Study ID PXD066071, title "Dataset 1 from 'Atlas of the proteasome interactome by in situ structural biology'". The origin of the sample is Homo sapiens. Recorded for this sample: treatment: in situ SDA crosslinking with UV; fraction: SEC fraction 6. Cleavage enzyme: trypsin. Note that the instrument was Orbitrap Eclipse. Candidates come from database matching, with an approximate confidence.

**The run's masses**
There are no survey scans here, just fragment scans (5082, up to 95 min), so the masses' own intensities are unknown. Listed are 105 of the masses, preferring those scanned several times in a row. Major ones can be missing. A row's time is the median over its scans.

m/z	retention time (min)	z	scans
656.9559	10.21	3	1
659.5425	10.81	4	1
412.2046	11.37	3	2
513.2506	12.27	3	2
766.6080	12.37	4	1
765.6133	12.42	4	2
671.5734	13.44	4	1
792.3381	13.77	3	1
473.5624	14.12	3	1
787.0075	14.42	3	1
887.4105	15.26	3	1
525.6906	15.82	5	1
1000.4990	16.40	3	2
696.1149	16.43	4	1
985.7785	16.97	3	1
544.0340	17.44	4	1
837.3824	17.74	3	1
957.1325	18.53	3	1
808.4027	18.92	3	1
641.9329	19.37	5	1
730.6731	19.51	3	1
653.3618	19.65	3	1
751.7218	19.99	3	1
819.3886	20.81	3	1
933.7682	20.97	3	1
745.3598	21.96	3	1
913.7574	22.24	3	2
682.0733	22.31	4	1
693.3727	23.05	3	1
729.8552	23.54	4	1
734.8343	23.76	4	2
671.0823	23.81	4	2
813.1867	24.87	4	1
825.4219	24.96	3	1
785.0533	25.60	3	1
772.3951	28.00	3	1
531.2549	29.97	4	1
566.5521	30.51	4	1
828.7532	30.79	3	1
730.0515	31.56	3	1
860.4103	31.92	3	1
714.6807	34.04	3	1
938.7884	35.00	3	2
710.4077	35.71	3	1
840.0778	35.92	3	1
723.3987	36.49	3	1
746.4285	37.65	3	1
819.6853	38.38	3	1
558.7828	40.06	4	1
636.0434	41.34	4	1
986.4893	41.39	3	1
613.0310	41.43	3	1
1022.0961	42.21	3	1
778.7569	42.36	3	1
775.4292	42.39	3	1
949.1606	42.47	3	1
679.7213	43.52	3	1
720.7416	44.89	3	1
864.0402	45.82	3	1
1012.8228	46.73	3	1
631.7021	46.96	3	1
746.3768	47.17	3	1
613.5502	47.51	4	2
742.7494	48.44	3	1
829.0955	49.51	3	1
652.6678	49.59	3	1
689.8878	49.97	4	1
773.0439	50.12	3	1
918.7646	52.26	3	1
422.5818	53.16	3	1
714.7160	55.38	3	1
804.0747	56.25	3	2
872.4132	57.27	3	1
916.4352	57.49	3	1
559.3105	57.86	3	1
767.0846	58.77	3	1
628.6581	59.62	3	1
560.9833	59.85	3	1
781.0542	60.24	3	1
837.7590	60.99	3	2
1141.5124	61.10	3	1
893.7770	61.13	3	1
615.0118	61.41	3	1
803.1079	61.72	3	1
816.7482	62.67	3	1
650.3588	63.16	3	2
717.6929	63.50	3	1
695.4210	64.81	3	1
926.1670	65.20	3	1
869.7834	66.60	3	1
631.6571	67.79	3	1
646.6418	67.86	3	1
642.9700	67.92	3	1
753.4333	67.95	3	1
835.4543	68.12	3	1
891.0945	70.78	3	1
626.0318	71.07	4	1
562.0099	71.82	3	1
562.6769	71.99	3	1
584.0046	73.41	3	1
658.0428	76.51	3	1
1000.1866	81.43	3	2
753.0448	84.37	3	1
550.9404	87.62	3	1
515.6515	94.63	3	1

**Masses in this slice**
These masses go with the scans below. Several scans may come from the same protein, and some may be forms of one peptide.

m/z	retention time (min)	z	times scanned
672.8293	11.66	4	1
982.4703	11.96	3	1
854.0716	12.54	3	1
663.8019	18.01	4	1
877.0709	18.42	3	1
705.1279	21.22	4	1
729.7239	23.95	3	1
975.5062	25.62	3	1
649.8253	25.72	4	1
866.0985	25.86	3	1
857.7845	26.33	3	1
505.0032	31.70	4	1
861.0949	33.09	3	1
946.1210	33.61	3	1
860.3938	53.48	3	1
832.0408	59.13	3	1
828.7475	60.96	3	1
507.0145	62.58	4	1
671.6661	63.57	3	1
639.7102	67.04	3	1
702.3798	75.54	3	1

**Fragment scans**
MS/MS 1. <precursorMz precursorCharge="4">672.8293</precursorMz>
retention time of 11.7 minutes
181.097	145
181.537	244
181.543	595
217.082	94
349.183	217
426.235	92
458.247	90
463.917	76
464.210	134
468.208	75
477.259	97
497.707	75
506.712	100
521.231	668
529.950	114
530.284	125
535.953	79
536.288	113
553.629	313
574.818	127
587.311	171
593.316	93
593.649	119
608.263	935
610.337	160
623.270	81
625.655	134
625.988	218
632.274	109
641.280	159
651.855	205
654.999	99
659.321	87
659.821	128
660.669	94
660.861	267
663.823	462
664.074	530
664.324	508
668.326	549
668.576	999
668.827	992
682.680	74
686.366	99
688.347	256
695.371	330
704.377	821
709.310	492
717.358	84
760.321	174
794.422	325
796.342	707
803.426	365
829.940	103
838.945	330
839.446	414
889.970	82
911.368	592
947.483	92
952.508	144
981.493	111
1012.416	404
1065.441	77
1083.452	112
Assignments: 217.082 = int TD; 349.183 = y(3); 426.235 = b(4); 464.210 = y(4); 497.707 = y(10)-18^2+; 506.712 = y(10)^2+; 521.231 = y(5); 535.953 = b(16)^3+; 536.288 = b(16)^3+ isotope; 574.818 = b(11)^2+; 593.316 = b(18)^3+; 593.649 = b(18)^3+ isotope; 608.263 = y(6); 610.337 = b(12)^2+; 632.274 = y(13)-18^2+; 641.280 = y(13)^2+; 651.855 = b(13)-18^2+; 660.669 = b(20)^3+; 660.861 = b(13)^2+; 668.326 = parent-18^4+; 668.576 = parent-17^4+; 668.827 = parent-17^4+ isotope; 695.371 = b(14)-18^2+; 704.377 = b(14)^2+; 709.310 = y(7); 794.422 = b(16)-18^2+; 796.342 = y(8); 803.426 = b(16)^2+; 829.940 = b(17)-18^2+; 838.945 = b(17)^2+; 839.446 = b(17)^2+ isotope; 911.368 = y(9); 952.508 = b(9); 981.493 = b(20)-18^2+; 1012.416 = y(10); 1065.441 = y(11)-18; 1083.452 = y(11)
Peptide: KPAEKPAETPVATSPTATDSTSGDSSR (prob. 0.99)
From: UV excision repair protein RAD23 homolog B (RAD23B, P54727)

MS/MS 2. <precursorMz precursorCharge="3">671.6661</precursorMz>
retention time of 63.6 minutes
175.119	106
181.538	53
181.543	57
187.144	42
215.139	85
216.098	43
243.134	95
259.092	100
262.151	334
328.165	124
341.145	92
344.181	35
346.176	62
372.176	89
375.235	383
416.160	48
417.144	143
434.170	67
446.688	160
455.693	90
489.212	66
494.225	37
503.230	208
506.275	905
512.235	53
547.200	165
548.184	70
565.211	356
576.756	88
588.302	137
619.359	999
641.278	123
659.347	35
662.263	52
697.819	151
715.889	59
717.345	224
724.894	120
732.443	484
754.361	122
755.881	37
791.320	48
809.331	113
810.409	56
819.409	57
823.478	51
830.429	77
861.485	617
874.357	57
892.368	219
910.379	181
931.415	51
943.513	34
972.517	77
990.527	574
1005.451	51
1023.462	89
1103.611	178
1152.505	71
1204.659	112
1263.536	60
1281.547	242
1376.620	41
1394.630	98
Assignments: 175.119 = y(1); 187.144 = int TL-28; 215.139 = int TL; 216.098 = b(2); 243.134 = int LE; 259.092 = int EE; 262.151 = y(2); 328.165 = int PFT-18; 344.181 = int TLE; 346.176 = int PFT; 372.176 = int LEE; 375.235 = y(3); 416.160 = b(4)-18; 417.144 = b(4)-17; 434.170 = b(4); 506.275 = y(4); 547.200 = b(5)-18; 548.184 = b(5)-17; 565.211 = b(5); 588.302 = int PFTLE; 619.359 = y(5); 662.263 = b(6); 715.889 = y(12)-18^2+; 717.345 = int PFTLEE; 724.894 = y(12)^2+; 732.443 = y(6); 791.320 = b(7)-18; 809.331 = b(7); 861.485 = y(7); 892.368 = b(8)-18; 910.379 = b(8); 972.517 = y(8)-18; 990.527 = y(8); 1005.451 = b(9)-18; 1023.462 = b(9); 1103.611 = y(9); 1152.505 = b(10); 1204.659 = y(10); 1263.536 = b(11)-18; 1281.547 = b(11); 1376.620 = b(12)-18; 1394.630 = b(12)
Peptide: QSSMMPFTLEELIMLSR (prob. 0.99)
From: Ubiquitin-protein ligase E3C (UBE3C, Q15386)

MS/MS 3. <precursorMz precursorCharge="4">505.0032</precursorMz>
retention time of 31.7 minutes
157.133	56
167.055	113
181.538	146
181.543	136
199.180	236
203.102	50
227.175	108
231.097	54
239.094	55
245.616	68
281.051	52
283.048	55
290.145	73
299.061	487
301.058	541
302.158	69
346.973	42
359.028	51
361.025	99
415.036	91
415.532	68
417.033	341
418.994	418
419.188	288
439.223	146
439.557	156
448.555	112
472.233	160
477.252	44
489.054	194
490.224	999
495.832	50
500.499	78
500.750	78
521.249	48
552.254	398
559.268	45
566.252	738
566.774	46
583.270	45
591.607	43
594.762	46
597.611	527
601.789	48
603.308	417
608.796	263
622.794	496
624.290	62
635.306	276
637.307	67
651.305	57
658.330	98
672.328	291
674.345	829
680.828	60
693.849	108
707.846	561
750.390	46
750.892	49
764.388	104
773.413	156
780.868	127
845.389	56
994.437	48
Assignments: 199.180 = a(2); 203.102 = int TE-28; 227.175 = b(2); 231.097 = int TE; 245.616 = y(4)^2+; 290.145 = y(2); 302.158 = y(5)^2+; 419.188 = y(3); 490.224 = y(4); 500.499 = parent-18^4+; 500.750 = parent-17^4+; 566.252 = b(10)^2+; 597.611 = y(16)^3+; 603.308 = y(5); 622.794 = b(11)^2+; 624.290 = y(11)^2+; 635.306 = y(17)^3+; 672.328 = b(12)^2+; 674.345 = y(6); 680.828 = y(12)^2+; 707.846 = b(13)^2+; 764.388 = b(14)^2+; 773.413 = y(7); 780.868 = y(14)^2+; 845.389 = y(15)^2+; 994.437 = b(9)
Peptide: ILTEAEIDAHLVALAERD and a calcium ion in place of two protons (+37.947 Da), position not fixed by the fragments (prob. 0.90)
From: Proteasome subunit alpha type-6 (PSMA6, P60900)

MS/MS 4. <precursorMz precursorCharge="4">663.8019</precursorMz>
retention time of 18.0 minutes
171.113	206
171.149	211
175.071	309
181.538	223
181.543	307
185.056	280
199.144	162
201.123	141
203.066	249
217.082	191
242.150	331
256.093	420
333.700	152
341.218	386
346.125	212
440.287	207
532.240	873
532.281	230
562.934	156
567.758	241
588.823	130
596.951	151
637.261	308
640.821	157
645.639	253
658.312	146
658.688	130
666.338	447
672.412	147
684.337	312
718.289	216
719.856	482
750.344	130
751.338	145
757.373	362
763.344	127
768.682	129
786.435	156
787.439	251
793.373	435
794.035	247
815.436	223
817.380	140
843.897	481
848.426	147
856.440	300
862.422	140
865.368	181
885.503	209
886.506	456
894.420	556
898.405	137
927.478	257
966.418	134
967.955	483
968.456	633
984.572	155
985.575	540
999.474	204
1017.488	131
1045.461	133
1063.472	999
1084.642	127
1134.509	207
Assignments: 175.071 = a(2); 185.056 = b(2)-18; 203.066 = b(2); 256.093 = b(3)-18; 346.125 = int SEE; 562.934 = y(14)^3+; 640.821 = y(10)^2+; 645.639 = y(16)^3+; 684.337 = y(11)^2+; 718.289 = b(7); 719.856 = y(12)^2+; 793.373 = y(13)^2+; 817.380 = y(21)^3+; 843.897 = y(14)^2+; 862.422 = y(15)-64^2+; 894.420 = y(15)^2+; 967.955 = y(16)^2+; 968.456 = y(16)^2+ isotope; 1017.488 = y(17)^2+
Peptide: DSASEEVFTTM(ox)ASVC(cam)HTLMVQHR (prob. 0.90)
From: Ubiquitin-protein ligase E3C (UBE3C, Q15386)

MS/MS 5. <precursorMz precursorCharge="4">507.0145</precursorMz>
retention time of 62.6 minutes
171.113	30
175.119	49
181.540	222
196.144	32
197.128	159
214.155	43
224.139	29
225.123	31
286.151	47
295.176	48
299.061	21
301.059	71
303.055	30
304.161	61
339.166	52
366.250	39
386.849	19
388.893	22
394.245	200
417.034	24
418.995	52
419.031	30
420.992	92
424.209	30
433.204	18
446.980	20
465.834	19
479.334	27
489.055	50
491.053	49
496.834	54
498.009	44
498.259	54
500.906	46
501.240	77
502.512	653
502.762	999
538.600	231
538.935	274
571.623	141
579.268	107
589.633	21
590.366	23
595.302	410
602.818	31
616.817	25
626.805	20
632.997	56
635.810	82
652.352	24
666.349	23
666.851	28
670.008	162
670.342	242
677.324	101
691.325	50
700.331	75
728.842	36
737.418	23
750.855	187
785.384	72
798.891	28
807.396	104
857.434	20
Assignments: none made
Peptide: none found

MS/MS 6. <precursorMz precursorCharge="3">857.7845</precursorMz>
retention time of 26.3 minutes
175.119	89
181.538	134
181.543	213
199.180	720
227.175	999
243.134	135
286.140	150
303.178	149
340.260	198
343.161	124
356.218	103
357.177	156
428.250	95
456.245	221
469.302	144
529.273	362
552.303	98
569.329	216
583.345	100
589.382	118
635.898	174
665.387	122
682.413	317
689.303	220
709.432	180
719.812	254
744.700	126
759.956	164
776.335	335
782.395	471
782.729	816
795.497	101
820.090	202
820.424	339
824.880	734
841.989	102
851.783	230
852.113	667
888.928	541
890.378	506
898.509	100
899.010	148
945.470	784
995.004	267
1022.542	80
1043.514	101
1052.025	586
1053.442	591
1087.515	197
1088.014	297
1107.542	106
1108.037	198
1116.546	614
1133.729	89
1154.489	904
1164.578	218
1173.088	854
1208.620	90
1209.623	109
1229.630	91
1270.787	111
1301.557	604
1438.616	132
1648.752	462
Assignments: 175.119 = y(1); 199.180 = a(2); 227.175 = b(2); 243.134 = int LE; 303.178 = y(3); 340.260 = b(3); 343.161 = int ENV; 356.218 = int LLE; 357.177 = int LEN; 456.245 = int LENV; 469.302 = b(4); 529.273 = y(5); 583.345 = b(5); 635.898 = b(11)^2+; 665.387 = b(6)-17; 682.413 = b(6); 689.303 = y(6); 709.432 = b(12)^2+; 719.812 = y(12)^2+; 744.700 = y(19)^3+; 759.956 = b(13)^2+; 776.335 = y(7); 782.395 = y(20)^3+; 782.729 = y(20)^3+ isotope; 795.497 = b(7); 820.090 = y(21)^3+; 820.424 = y(21)^3+ isotope; 824.880 = y(14)^2+; 851.783 = parent-18^3+; 852.113 = parent-17^3+; 888.928 = y(15)^2+; 890.378 = y(8); 898.509 = b(15)^2+; 899.010 = b(15)^2+ isotope; 945.470 = y(16)^2+; 995.004 = y(17)^2+; 1043.514 = y(18)-17^2+; 1052.025 = y(18)^2+; 1053.442 = y(9); 1107.542 = y(19)-18^2+; 1108.037 = y(19)-17^2+; 1116.546 = y(19)^2+; 1133.729 = b(10); 1154.489 = y(10); 1164.578 = y(20)-17^2+; 1173.088 = y(20)^2+; 1229.630 = y(21)^2+; 1270.787 = b(11); 1301.557 = y(11); 1438.616 = y(12); 1648.752 = y(14)
Peptide: ILLENVLKPLHFTYNSC(cam)PEGAR (prob. 0.99)
From: Ubiquitin-protein ligase E3C (UBE3C, Q15386)

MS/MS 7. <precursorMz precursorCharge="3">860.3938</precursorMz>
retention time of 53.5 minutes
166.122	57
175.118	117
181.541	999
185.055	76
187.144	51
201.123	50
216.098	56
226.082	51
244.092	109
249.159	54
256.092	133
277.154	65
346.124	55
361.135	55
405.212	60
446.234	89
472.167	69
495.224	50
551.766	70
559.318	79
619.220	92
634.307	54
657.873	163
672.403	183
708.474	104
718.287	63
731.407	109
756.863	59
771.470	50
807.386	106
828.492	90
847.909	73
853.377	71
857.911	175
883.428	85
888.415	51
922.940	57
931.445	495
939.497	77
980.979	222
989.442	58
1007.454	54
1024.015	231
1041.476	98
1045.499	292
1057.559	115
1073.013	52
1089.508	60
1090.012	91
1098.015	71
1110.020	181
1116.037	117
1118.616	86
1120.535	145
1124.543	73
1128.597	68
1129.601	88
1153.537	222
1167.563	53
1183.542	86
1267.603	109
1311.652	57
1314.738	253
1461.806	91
Relative to scan 4, the neutral mass is about 73.02 Da lighter. The peaks in common include that scan's b(7). Moved by the same mass, divided by the ion's charge: scan 4's y(13)^2+ to 756.863, y(14)^2+ to 807.386, y(15)^2+ to 857.911, y(16)^2+ to 931.445, y(17)^2+ to 980.979.
Assignments: 175.118 = y(1); 185.055 = b(2)-18; 256.092 = b(3)-18; 346.124 = int SEE; 361.135 = b(4); 472.167 = b(5)-18; 619.220 = b(6); 718.287 = b(7); 756.863 = y(13)^2+; 807.386 = y(14)^2+; 857.911 = y(15)^2+; 922.940 = y(16)-17^2+; 931.445 = y(16)^2+; 980.979 = y(17)^2+; 1045.499 = y(18)^2+; 1110.020 = y(19)^2+; 1124.543 = y(9); 1153.537 = y(20)^2+
Peptide: DSASEEVFTTMASVCHTLMVQHR (prob. 0.90)
From: Ubiquitin-protein ligase E3C (UBE3C, Q15386)

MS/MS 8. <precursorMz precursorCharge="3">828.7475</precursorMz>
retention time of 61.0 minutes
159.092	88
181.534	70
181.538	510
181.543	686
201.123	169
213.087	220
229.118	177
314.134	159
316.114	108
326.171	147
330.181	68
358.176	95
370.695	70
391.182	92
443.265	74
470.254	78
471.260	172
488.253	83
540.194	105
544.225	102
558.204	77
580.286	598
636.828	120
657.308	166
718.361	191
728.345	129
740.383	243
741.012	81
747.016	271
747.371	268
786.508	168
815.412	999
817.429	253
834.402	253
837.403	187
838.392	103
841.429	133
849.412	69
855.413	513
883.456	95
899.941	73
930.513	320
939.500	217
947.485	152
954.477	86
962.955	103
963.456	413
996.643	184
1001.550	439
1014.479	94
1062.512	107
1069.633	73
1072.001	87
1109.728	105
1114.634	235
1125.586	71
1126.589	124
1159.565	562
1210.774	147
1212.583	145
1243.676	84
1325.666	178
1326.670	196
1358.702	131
Assignments: 159.092 = imm. W; 326.171 = int LPD; 358.176 = int PPY; 471.260 = int PPYL; 580.286 = y(11)^2+; 636.828 = y(12)^2+; 718.361 = y(13)^2+; 747.371 = y(7); 815.412 = y(15)^2+; 834.402 = y(8); 837.403 = b(7)-18; 838.392 = b(7)-17; 855.413 = b(7); 899.941 = y(16)-17^2+; 947.485 = y(9); 1062.512 = y(10); 1159.565 = y(11); 1212.583 = b(10); 1325.666 = b(11); 1326.670 = b(11) isotope
Peptide: WLNTPGWPPYLPDLSPGDSLMK (prob. 0.90)
From: Aminopeptidase B (RNPEP, Q9H4A4)

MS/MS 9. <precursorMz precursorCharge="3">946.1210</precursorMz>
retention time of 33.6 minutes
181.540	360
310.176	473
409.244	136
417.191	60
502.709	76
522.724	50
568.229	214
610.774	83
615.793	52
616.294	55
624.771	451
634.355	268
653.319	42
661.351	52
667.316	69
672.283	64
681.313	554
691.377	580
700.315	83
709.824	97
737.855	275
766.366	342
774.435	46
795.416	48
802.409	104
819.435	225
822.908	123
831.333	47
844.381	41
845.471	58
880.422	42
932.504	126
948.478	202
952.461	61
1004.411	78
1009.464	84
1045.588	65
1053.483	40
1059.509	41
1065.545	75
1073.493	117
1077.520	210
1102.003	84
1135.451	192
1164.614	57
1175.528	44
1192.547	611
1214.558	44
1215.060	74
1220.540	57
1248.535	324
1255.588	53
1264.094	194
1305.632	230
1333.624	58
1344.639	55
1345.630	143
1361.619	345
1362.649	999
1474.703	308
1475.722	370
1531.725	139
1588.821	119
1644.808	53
Assignments: 310.176 = y(2); 409.244 = y(3); 417.191 = b(3); 502.709 = b(8)^2+; 568.229 = b(9)^2+; 624.771 = b(10)^2+; 634.355 = y(5); 653.319 = y(11)^2+; 681.313 = b(11)^2+; 691.377 = y(6); 737.855 = b(12)^2+; 766.366 = b(13)^2+; 802.409 = y(7)-17; 819.435 = y(7); 822.908 = b(14)^2+; 844.381 = b(7); 880.422 = b(15)^2+; 948.478 = y(8); 1004.411 = b(8); 1009.464 = b(17)^2+; 1059.509 = y(9)-18; 1073.493 = b(18)^2+; 1077.520 = y(9); 1102.003 = b(19)^2+; 1135.451 = b(9); 1175.528 = y(10)-17; 1192.547 = y(10); 1214.558 = b(21)^2+; 1215.060 = b(21)^2+ isotope; 1220.540 = a(10); 1248.535 = b(10); 1255.588 = b(22)-17^2+; 1264.094 = b(22)^2+; 1305.632 = y(11); 1333.624 = a(11); 1344.639 = y(12)-18; 1345.630 = b(23)^2+; 1361.619 = b(11); 1362.649 = y(12); 1474.703 = b(12); 1531.725 = b(13); 1588.821 = y(14); 1644.808 = b(14)
Peptide: EMRPLGC(cam)C(cam)MILIGIDEEQGPQVYK (prob. 0.99)
From: Proteasome subunit alpha type-6 (PSMA6, P60900)

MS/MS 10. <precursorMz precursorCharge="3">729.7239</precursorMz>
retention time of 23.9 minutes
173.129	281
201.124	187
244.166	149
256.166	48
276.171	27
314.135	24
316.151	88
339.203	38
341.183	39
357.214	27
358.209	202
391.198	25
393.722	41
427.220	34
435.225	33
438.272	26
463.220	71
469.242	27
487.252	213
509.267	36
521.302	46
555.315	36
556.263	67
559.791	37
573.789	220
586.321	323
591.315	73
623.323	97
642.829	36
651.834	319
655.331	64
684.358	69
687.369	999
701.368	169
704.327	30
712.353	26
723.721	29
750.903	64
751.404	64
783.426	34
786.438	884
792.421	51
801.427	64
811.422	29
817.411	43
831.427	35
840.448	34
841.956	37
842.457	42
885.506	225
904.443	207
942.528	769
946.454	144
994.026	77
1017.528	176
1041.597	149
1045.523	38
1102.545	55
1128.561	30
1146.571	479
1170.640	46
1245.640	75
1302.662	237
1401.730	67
Assignments: 173.129 = a(2); 201.124 = b(2); 244.166 = y(2); 256.166 = int VGV; 276.171 = int FK; 314.135 = int PSE; 316.151 = b(3); 341.183 = y(3)-17; 357.214 = int GVVT; 358.209 = y(3); 391.198 = int DFK; 393.722 = y(7)^2+; 427.220 = int PSEI; 435.225 = a(4); 463.220 = b(4); 469.242 = y(4)-18; 487.252 = y(4); 509.267 = b(9)^2+; 521.302 = y(10)^2+; 556.263 = int PSEIE; 573.789 = b(10)^2+; 586.321 = y(5); 591.315 = b(5); 623.323 = b(11)^2+; 642.829 = b(12)-18^2+; 651.834 = b(12)^2+; 655.331 = int PSEIEV; 687.369 = y(6); 701.368 = b(13)^2+; 723.721 = parent-18^3+; 750.903 = b(14)^2+; 751.404 = b(14)^2+ isotope; 786.438 = y(7); 792.421 = b(15)-18^2+; 801.427 = b(15)^2+; 841.956 = b(16)-18^2+; 842.457 = b(16)-18^2+ isotope; 885.506 = y(8); 904.443 = b(8); 942.528 = y(9); 994.026 = y(18)^2+; 1017.528 = b(9); 1041.597 = y(10); 1128.561 = b(10)-18; 1146.571 = b(10); 1170.640 = y(11); 1245.640 = b(11); 1302.662 = b(12); 1401.730 = b(13)
Peptide: SIDFKPSEIEVGVVTVENPK (prob. 0.99)
From: Proteasome subunit alpha type-6 (PSMA6, P60900)

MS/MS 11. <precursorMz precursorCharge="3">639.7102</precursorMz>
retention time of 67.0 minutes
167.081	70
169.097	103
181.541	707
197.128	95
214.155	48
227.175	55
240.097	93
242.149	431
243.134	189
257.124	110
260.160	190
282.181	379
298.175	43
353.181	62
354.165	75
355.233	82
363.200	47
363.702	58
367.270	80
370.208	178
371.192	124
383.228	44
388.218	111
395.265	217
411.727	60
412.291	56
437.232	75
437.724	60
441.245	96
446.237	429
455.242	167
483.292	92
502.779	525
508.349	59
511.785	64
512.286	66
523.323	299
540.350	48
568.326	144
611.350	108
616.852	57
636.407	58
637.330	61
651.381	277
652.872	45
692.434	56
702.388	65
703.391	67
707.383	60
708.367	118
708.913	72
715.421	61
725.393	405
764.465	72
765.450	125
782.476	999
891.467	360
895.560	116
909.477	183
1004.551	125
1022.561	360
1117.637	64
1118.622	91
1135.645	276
Assignments: 169.097 = int PA; 214.155 = a(2); 227.175 = int II; 242.149 = b(2); 243.134 = y(2)-17; 257.124 = int QQ; 260.160 = y(2); 282.181 = int LPA; 298.175 = int PSL; 355.233 = b(3); 370.208 = y(3)-18; 371.192 = y(3)-17; 388.218 = y(3); 395.265 = int LLPA; 483.292 = b(4); 523.323 = int PALLQ; 611.350 = b(5); 651.381 = int PALLQQ; 707.383 = b(6)-18; 708.367 = b(6)-17; 725.393 = b(6); 765.450 = y(7)-17; 782.476 = y(7); 891.467 = b(8)-18; 895.560 = y(8); 909.477 = b(8); 1004.551 = b(9)-18; 1022.561 = b(9); 1117.637 = b(10)-18; 1118.622 = b(10)-17; 1135.645 = b(10)
Peptide: QIIQQNPSLLPALLQQI (prob. 0.99)
From: UV excision repair protein RAD23 homolog B (RAD23B, P54727)

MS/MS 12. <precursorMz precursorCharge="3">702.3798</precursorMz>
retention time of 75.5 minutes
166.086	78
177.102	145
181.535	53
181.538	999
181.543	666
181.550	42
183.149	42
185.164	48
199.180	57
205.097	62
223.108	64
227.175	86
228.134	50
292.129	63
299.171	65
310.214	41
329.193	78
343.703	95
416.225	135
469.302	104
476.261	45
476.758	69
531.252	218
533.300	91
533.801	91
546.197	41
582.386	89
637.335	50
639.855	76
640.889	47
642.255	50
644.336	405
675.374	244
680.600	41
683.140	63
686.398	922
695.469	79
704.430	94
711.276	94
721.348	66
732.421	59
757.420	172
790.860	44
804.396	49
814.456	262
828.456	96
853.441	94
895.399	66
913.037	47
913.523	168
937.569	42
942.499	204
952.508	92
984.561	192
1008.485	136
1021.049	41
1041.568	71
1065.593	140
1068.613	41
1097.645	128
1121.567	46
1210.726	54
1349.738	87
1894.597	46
Assignments: 177.102 = a(2); 205.097 = b(2); 292.129 = b(3); 299.171 = int AVQ; 310.214 = int PVL; 329.193 = y(3); 343.703 = y(6)^2+; 476.261 = y(4); 686.398 = y(6); 814.456 = y(7); 895.399 = b(8); 913.523 = y(8); 942.499 = y(17)-17^2+; 984.561 = y(9); 1008.485 = b(9); 1097.645 = y(10); 1121.567 = b(10); 1210.726 = y(11)
Peptide: GFSFMEPVLIAVQPLFGPR (prob. 0.99)
From: Macrophage-stimulating protein receptor (MST1R, Q04912)

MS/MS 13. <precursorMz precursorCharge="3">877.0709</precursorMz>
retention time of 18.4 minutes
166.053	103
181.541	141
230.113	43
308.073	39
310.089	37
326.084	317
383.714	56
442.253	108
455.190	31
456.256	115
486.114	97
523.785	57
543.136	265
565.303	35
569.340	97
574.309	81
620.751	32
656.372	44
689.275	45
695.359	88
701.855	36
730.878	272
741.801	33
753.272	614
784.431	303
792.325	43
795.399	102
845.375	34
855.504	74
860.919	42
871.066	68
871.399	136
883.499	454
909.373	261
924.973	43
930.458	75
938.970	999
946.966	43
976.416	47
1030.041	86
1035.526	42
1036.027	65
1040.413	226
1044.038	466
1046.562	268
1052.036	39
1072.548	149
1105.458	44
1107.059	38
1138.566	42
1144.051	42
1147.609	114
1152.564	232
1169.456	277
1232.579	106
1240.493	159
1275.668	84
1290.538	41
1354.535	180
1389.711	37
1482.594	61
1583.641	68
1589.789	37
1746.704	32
Assignments: 166.053 = y(1); 230.113 = int TQ; 308.073 = y(2)-18; 326.084 = y(2); 383.714 = b(7)-18^2+; 442.253 = b(8)^2+; 455.190 = y(7)^2+; 456.256 = b(4); 486.114 = y(3); 523.785 = b(9)^2+; 543.136 = y(4); 565.303 = b(10)-18^2+; 569.340 = b(5); 574.309 = b(10)^2+; 620.751 = y(10)^2+; 656.372 = b(6); 689.275 = y(6)-64; 695.359 = b(12)^2+; 730.878 = b(13)^2+; 741.801 = y(12)^2+; 753.272 = y(6); 784.431 = b(7); 792.325 = y(13)^2+; 795.399 = b(14)^2+; 845.375 = y(7)-64; 855.504 = a(8); 860.919 = b(15)^2+; 871.066 = parent-18^3+; 871.399 = parent-17^3+; 883.499 = b(8); 909.373 = y(7); 930.458 = b(16)-17^2+; 938.970 = b(16)^2+; 976.416 = y(8)-64; 1035.526 = b(18)-17^2+; 1036.027 = b(18)-17^2+ isotope; 1040.413 = y(8); 1044.038 = b(18)^2+; 1046.562 = b(9); 1072.548 = b(19)^2+; 1105.458 = y(9)-64; 1144.051 = b(20)-17^2+; 1147.609 = b(10); 1152.564 = b(20)^2+; 1169.456 = y(9); 1232.579 = b(21)^2+; 1240.493 = y(10); 1275.668 = b(11); 1290.538 = y(11)-64; 1354.535 = y(11); 1389.711 = b(12); 1482.594 = y(12); 1583.641 = y(13); 1589.789 = b(14); 1746.704 = y(14)
Peptide: RIADISQVYTQNAEMRPLGC(cam)C(cam)M(ox) (prob. 0.99)
From: Proteasome subunit alpha type-6 (PSMA6, P60900)

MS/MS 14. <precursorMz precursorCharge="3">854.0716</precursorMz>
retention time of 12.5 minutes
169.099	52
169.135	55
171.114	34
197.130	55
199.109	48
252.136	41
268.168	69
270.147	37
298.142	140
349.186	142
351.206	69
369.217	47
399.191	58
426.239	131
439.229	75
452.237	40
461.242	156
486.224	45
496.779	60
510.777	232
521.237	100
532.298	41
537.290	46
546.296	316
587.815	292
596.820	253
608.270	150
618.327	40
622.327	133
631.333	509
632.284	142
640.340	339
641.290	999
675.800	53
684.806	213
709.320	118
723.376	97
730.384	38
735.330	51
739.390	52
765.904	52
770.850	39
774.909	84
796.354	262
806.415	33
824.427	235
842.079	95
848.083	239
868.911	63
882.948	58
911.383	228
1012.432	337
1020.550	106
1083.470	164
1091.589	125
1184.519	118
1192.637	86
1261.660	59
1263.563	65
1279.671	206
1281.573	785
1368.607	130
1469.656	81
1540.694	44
Relative to scan 1, this peptide measures about 128.10 Da lighter. The peaks in common include that scan's y(5), y(6), y(7), y(8), y(9), y(10), y(11) and y(13)^2+. Shifted by that mass, divided by the ion's charge: that scan's b(4) to 298.142 (b(3) here), b(9) to 824.427 (b(8) here), b(11)^2+ to 510.777 (b(10)^2+ here), b(12)^2+ to 546.296 (b(11)^2+ here), b(13)^2+ to 596.820 (b(12)^2+ here).
Assignments: 169.099 = b(2); 169.135 = int PV-28; 171.114 = int VA; 197.130 = int PV; 199.109 = int TP; 268.168 = int PVA; 270.147 = a(3); 298.142 = b(3); 349.186 = y(3); 369.217 = int TPVA; 399.191 = int PAET; 426.239 = b(4); 452.237 = b(9)-18^2+; 461.242 = b(9)^2+; 486.224 = int PTATD; 510.777 = b(10)^2+; 521.237 = y(5); 537.290 = b(11)-18^2+; 546.296 = b(11)^2+; 587.815 = b(12)-18^2+; 596.820 = b(12)^2+; 608.270 = y(6); 631.333 = b(13)-18^2+; 632.284 = y(13)-18^2+; 640.340 = b(13)^2+; 641.290 = y(13)^2+; 675.800 = y(14)-18^2+; 684.806 = y(14)^2+; 709.320 = y(7); 723.376 = b(7); 730.384 = b(15)-18^2+; 735.330 = y(15)^2+; 739.390 = b(15)^2+; 765.904 = b(16)-18^2+; 770.850 = y(16)^2+; 774.909 = b(16)^2+; 796.354 = y(8); 806.415 = b(8)-18; 824.427 = b(8); 848.083 = parent-18^3+; 868.911 = y(18)^2+; 882.948 = b(18)^2+; 911.383 = y(9); 1012.432 = y(10); 1020.550 = b(10); 1083.470 = y(11); 1091.589 = b(11); 1184.519 = y(12); 1192.637 = b(12); 1261.660 = b(13)-18; 1263.563 = y(13)-18; 1279.671 = b(13); 1281.573 = y(13); 1368.607 = y(14); 1469.656 = y(15); 1540.694 = y(16)
Peptide: PAEKPAETPVATSPTATDSTSGDSSR (prob. 0.99)
From: UV excision repair protein RAD23 homolog B (RAD23B, P54727)

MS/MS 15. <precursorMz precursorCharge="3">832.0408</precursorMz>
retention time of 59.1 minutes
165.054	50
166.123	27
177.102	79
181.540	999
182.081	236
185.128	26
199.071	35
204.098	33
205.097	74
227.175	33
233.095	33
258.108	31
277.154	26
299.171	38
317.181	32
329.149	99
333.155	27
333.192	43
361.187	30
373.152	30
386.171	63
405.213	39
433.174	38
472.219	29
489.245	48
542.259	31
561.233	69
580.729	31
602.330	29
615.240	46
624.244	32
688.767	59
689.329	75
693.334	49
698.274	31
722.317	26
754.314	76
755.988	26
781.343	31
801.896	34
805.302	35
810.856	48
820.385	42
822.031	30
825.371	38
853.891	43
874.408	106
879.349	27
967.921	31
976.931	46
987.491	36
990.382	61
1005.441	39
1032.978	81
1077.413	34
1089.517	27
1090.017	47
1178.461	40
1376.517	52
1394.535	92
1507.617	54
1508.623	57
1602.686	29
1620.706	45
Assignments: 182.081 = y(1); 233.095 = b(2); 299.171 = int IGQ; 329.149 = y(2); 333.155 = int GQF; 361.187 = int FGVG; 386.171 = y(3); 433.174 = b(4); 542.259 = y(5); 561.233 = b(5); 689.329 = y(6); 805.302 = b(7); 874.408 = y(8); 987.491 = y(9); 990.382 = b(9); 1077.413 = b(10); 1178.461 = b(11); 1376.517 = b(13)-18; 1394.535 = b(13); 1507.617 = b(14); 1508.623 = b(14) isotope; 1602.686 = b(15)-18; 1620.706 = b(15)
Peptide: MTEAQEDGQSTSELIGQFGVGFY (prob. 0.99)
From: Endoplasmin (HSP90B1, P14625)

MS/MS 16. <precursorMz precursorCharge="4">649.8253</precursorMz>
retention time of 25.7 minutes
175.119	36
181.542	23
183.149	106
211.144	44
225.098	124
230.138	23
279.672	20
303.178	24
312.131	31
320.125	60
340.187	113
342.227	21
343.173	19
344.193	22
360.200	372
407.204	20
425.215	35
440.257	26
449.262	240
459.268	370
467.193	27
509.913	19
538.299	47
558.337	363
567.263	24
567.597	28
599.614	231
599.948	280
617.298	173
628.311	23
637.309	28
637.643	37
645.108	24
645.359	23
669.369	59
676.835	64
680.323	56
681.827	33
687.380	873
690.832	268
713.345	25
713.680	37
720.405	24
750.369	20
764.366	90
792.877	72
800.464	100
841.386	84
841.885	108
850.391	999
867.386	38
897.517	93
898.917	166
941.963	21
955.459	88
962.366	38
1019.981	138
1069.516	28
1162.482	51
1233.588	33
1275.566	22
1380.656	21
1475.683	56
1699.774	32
Assignments: 175.119 = y(1); 183.149 = int PI-28; 211.144 = int PI; 225.098 = b(2); 230.138 = y(4)^2+; 279.672 = y(5)^2+; 303.178 = y(2); 312.131 = b(3); 320.125 = int FGD; 340.187 = int PIE; 343.173 = y(3)-17; 344.193 = y(6)^2+; 360.200 = y(3); 407.204 = b(4)-18; 425.215 = b(4); 440.257 = y(8)-18^2+; 449.262 = y(8)^2+; 459.268 = y(4); 467.193 = int FFGD; 509.913 = b(13)^3+; 538.299 = b(5); 558.337 = y(5); 567.263 = b(15)^3+; 567.597 = b(15)^3+ isotope; 599.614 = b(16)^3+; 599.948 = b(16)^3+ isotope; 617.298 = b(11)^2+; 637.309 = b(17)^3+; 637.643 = b(17)^3+ isotope; 669.369 = y(6)-18; 680.323 = b(18)^3+; 681.827 = b(12)-18^2+; 687.380 = y(6); 690.832 = b(12)^2+; 713.345 = b(19)^3+; 713.680 = b(19)^3+ isotope; 720.405 = b(7)-18; 764.366 = b(13)^2+; 792.877 = b(14)^2+; 800.464 = y(7); 841.386 = b(15)-18^2+; 841.885 = b(15)-17^2+; 850.391 = b(15)^2+; 897.517 = y(8); 898.917 = b(16)^2+; 955.459 = b(17)^2+; 1019.981 = b(18)^2+; 1069.516 = b(19)^2+; 1233.588 = b(11); 1380.656 = b(12); 1699.774 = b(15)
Peptide: SHSLISIHDNEFFGDPIEVVGQR (prob. 0.99)
From: Ubiquitin-protein ligase E3C (UBE3C, Q15386)

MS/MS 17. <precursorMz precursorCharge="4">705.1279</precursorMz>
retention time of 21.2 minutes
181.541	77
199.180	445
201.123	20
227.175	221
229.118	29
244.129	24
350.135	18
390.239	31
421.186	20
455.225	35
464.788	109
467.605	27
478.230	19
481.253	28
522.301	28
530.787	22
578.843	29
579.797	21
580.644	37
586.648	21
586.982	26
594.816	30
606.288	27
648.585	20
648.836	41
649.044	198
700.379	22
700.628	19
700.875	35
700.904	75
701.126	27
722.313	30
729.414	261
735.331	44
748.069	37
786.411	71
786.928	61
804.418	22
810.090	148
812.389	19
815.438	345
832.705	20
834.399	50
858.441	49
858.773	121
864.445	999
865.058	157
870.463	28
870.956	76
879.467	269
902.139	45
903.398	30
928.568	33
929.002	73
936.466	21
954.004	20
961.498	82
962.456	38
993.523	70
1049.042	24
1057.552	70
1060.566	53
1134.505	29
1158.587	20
Assignments: 199.180 = a(2); 201.123 = int VT; 227.175 = b(2); 229.118 = int EV; 244.129 = int DK; 350.135 = int YAD; 390.239 = b(3); 464.788 = y(8)^2+; 467.605 = y(12)^3+; 478.230 = int YADK; 481.253 = b(8)^2+; 522.301 = y(9)^2+; 530.787 = b(9)^2+; 578.843 = y(10)^2+; 586.648 = y(16)^3+; 586.982 = y(16)^3+ isotope; 594.816 = b(10)^2+; 648.585 = y(23)^4+; 648.836 = y(23)^4+ isotope; 700.628 = parent-18^4+; 700.875 = parent-17^4+; 700.904 = y(12)^2+; 701.126 = parent-17^4+ isotope; 729.414 = y(13)^2+; 748.069 = y(20)^3+; 786.411 = y(21)^3+; 786.928 = y(14)^2+; 810.090 = y(22)^3+; 815.438 = y(15)^2+; 864.445 = y(23)^3+; 870.463 = y(16)-18^2+; 870.956 = y(16)-17^2+; 879.467 = y(16)^2+; 902.139 = y(24)^3+; 928.568 = y(8); 929.002 = y(17)^2+; 936.466 = b(17)-18^2+; 961.498 = b(8); 993.523 = y(18)^2+; 1049.042 = y(19)-17^2+; 1057.552 = y(19)^2+; 1060.566 = b(9)
Peptide: LIYADKQEVQGDGPFLDGINVTIRR (prob. 0.99)
From: Ubiquitin-protein ligase E3C (UBE3C, Q15386)

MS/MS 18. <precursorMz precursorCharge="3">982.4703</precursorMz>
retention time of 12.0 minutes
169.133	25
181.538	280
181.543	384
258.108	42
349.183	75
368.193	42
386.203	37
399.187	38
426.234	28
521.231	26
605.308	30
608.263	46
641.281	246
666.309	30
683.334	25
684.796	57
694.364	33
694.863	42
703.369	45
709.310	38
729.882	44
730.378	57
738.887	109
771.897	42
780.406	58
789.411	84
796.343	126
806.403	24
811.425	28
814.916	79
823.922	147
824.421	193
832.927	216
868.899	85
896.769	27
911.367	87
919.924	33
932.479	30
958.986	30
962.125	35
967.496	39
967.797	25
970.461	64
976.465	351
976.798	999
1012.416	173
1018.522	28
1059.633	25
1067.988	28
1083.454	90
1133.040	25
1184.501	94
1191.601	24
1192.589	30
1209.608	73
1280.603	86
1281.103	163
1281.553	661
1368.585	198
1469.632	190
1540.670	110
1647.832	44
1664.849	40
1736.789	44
Relative to scan 1, this peptide measures about 257.10 Da heavier. The peaks in common include scan 1's y(5), y(6), y(7), y(8), y(9), y(10), y(11) and y(13)^2+. Moved by the same mass, divided by the ion's charge: scan 1's b(4) to 683.334 (b(6) here), b(9) to 1209.608 (b(11) here), b(11)^2+ to 703.369 (b(13)^2+ here), b(12)^2+ to 738.887 (b(14)^2+ here), b(13)^2+ to 789.411 (b(15)^2+ here).
Assignments: 258.108 = b(2); 349.183 = y(3); 368.193 = b(3)-18; 386.203 = b(3); 399.187 = int PAET; 426.234 = int EKPA; 521.231 = y(5); 605.308 = b(11)^2+; 608.263 = y(6); 641.281 = y(13)^2+; 666.309 = b(6)-17; 683.334 = b(6); 684.796 = y(14)^2+; 694.364 = b(13)-18^2+; 694.863 = b(13)-18^2+ isotope; 703.369 = b(13)^2+; 709.310 = y(7); 729.882 = b(14)-18^2+; 730.378 = b(14)-17^2+; 738.887 = b(14)^2+; 780.406 = b(15)-18^2+; 789.411 = b(15)^2+; 796.343 = y(8); 811.425 = b(7); 823.922 = b(16)-18^2+; 824.421 = b(16)-17^2+; 832.927 = b(16)^2+; 868.899 = y(18)^2+; 896.769 = y(27)^3+; 911.367 = y(9); 958.986 = b(19)-17^2+; 967.496 = b(19)^2+; 976.465 = parent-18^3+; 976.798 = parent-17^3+; 1012.416 = y(10); 1067.988 = y(22)^2+; 1083.454 = y(11); 1184.501 = y(12); 1191.601 = b(11)-18; 1192.589 = b(11)-17; 1209.608 = b(11); 1280.603 = y(26)^2+; 1281.103 = y(26)^2+ isotope; 1281.553 = y(13); 1368.585 = y(14); 1469.632 = y(15); 1540.670 = y(16); 1647.832 = b(16)-17; 1664.849 = b(16); 1736.789 = y(18)
Peptide: QEKPAEKPAETPVATSPTATDSTSGDSSR (prob. 0.99)
From: UV excision repair protein RAD23 homolog B (RAD23B, P54727)

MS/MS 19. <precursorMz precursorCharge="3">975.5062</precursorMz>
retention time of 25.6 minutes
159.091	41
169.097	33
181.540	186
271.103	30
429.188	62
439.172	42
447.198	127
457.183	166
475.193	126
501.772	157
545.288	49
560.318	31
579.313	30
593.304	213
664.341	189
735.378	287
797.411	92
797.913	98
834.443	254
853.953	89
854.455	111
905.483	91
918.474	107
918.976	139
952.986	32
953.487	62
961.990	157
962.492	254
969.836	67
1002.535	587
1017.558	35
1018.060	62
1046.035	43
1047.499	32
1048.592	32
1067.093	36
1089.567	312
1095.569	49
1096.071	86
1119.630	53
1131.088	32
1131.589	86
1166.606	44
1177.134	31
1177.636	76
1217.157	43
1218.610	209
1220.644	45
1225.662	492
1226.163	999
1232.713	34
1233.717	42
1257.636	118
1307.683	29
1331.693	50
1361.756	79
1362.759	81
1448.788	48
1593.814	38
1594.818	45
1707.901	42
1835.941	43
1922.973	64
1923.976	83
Assignments: 159.091 = imm. W; 169.097 = int PA; 271.103 = b(4)-18; 447.198 = a(5); 457.183 = b(5)-18; 475.193 = b(5); 501.772 = y(10)^2+; 545.288 = y(11)^2+; 579.313 = int PPAAIE; 593.304 = y(5); 664.341 = y(6); 735.378 = y(7); 797.411 = b(16)^2+; 797.913 = b(16)^2+ isotope; 834.443 = y(8); 853.953 = b(17)^2+; 854.455 = b(17)^2+ isotope; 905.483 = y(9); 918.474 = b(18)^2+; 918.976 = b(18)^2+ isotope; 952.986 = b(19)-18^2+; 953.487 = b(19)-18^2+ isotope; 961.990 = b(19)^2+; 962.492 = b(19)^2+ isotope; 969.836 = parent-17^3+; 1002.535 = y(10); 1017.558 = y(20)^2+; 1018.060 = y(20)^2+ isotope; 1046.035 = b(21)^2+; 1047.499 = b(10); 1067.093 = y(21)^2+; 1089.567 = y(11); 1095.569 = b(22)^2+; 1096.071 = b(22)^2+ isotope; 1131.088 = b(23)^2+; 1131.589 = b(23)^2+ isotope; 1166.606 = b(24)^2+; 1177.134 = y(23)^2+; 1177.636 = y(23)^2+ isotope; 1217.157 = y(24)-17^2+; 1218.610 = y(12); 1225.662 = y(24)^2+; 1226.163 = y(24)^2+ isotope; 1257.636 = b(12); 1331.693 = y(13); 1593.814 = b(16); 1594.818 = b(16) isotope; 1835.941 = b(18); 1922.973 = b(19); 1923.976 = b(19) isotope
Peptide: GGSSWPGYVRPLPPAAIESPAVAAPAYSR (prob. 0.99)
From: Heat shock protein beta-1 (HSPB1, P04792)

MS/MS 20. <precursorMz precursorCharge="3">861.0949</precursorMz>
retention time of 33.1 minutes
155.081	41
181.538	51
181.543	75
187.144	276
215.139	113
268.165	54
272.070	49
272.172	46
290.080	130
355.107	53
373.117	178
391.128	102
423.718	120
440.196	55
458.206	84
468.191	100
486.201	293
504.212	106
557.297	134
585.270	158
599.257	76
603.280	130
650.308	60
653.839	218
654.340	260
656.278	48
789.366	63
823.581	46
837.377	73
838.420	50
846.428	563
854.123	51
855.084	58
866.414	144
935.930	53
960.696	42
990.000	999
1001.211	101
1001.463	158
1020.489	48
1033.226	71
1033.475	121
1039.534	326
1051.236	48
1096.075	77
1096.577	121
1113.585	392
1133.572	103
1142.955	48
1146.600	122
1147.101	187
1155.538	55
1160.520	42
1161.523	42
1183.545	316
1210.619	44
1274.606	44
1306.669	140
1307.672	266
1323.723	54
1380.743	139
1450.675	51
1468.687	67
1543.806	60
Assignments: 155.081 = int GP; 187.144 = int TI-28; 215.139 = int TI; 268.165 = int GPI; 272.070 = b(2)-18; 290.080 = b(2); 373.117 = b(3)-18; 391.128 = b(3); 423.718 = y(7)^2+; 486.201 = b(4)-18; 504.212 = b(4); 557.297 = y(10)^2+; 585.270 = b(5)-18; 599.257 = int PSNHY; 603.280 = b(5); 650.308 = y(5); 656.278 = int PSNHYG; 846.428 = y(7); 855.084 = parent-18^3+; 990.000 = y(18)^2+; 1039.534 = y(19)^2+; 1096.075 = y(20)^2+; 1096.577 = y(20)^2+ isotope; 1113.585 = y(10); 1146.600 = y(21)^2+; 1147.101 = y(21)^2+ isotope; 1323.723 = y(12); 1380.743 = y(13); 1450.675 = b(13)-18; 1468.687 = b(13); 1543.806 = y(14)
Peptide: EC(cam)TIVPSNHYGPIPGIPVGTMWR (prob. 0.90)
From: E3 ubiquitin-protein ligase UHRF1 (UHRF1, Q96T88)

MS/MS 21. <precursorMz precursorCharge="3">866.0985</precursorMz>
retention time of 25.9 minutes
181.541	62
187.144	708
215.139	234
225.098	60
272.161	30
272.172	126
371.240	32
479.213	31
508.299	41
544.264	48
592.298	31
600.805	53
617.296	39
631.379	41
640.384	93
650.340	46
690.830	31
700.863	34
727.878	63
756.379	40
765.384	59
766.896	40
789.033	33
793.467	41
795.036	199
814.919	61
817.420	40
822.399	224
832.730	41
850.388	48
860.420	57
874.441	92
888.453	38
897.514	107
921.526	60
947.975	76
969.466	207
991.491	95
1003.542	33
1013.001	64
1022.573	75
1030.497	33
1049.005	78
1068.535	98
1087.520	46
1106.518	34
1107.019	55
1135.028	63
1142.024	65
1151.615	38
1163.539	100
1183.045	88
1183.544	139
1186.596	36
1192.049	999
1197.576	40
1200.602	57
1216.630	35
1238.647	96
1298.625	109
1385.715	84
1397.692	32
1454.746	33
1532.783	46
Assignments: 225.098 = b(2); 544.264 = b(10)-17^2+; 617.296 = b(11)^2+; 690.830 = b(12)^2+; 850.388 = b(15)^2+; 860.420 = parent-17^3+; 897.514 = y(8); 1087.520 = b(10)-17; 1186.596 = y(21)^2+; 1216.630 = y(11)
Peptide: SHSLISIHDNEFFGDPIEVVGQR (prob. 0.35)
From: Ubiquitin-protein ligase E3C (UBE3C, Q15386), if the peptide is right

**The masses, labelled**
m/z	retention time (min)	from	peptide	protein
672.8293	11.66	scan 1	KPAEKPAETPVATSPTATDSTSGDSSR	RAD23B
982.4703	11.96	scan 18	QEKPAEKPAETPVATSPTATDSTSGDSSR	RAD23B
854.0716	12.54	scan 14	PAEKPAETPVATSPTATDSTSGDSSR	RAD23B
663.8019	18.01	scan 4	DSASEEVFTTM(ox)ASVC(cam)HTLMVQHR	UBE3C
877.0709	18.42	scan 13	RIADISQVYTQNAEMRPLGC(cam)C(cam)M(ox)	PSMA6
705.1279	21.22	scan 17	LIYADKQEVQGDGPFLDGINVTIRR	UBE3C
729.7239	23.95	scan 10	SIDFKPSEIEVGVVTVENPK	PSMA6
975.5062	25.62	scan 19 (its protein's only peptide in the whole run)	GGSSWPGYVRPLPPAAIESPAVAAPAYSR	HSPB1 (rests on one peptide)
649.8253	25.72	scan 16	SHSLISIHDNEFFGDPIEVVGQR	UBE3C
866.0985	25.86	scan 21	SHSLISIHDNEFFGDPIEVVGQR (only a guess)	UBE3C, if the peptide is right
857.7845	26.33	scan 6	ILLENVLKPLHFTYNSC(cam)PEGAR	UBE3C
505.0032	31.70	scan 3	ILTEAEIDAHLVALAERD with a calcium ion in place of two protons (+37.947 Da); the site is not settled	PSMA6
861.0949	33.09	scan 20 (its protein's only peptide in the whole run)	EC(cam)TIVPSNHYGPIPGIPVGTMWR	UHRF1 (rests on one peptide)
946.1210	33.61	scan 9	EMRPLGC(cam)C(cam)MILIGIDEEQGPQVYK	PSMA6
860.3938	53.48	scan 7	DSASEEVFTTMASVCHTLMVQHR	UBE3C
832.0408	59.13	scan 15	MTEAQEDGQSTSELIGQFGVGFY	HSP90B1
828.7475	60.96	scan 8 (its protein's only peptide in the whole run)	WLNTPGWPPYLPDLSPGDSLMK	RNPEP (rests on one peptide)
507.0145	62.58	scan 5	not assigned	-
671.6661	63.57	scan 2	QSSMMPFTLEELIMLSR	UBE3C
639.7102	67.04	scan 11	QIIQQNPSLLPALLQQI	RAD23B
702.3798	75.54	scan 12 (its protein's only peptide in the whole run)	GFSFMEPVLIAVQPLFGPR	MST1R (rests on one peptide)

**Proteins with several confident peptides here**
- Scans 1, 11, 14 and 18: 4 peptides of UV excision repair protein RAD23 homolog B (RAD23B, P54727). These scans cover residues 145-173 and 290-306 of its 409 residues.
- Scans 2, 4, 6, 7, 16 and 17: 5 peptides of Ubiquitin-protein ligase E3C (UBE3C, Q15386). These scans cover residues 236-257, 415-437, 508-547 and 705-729 of its 1083 residues. Scan 21 may belong here too.
- Scans 3, 9, 10 and 13: 4 peptides of Proteasome subunit alpha type-6 (PSMA6, P60900). These scans cover residues 117-153, 207-226 and 229-246 of its 246 residues.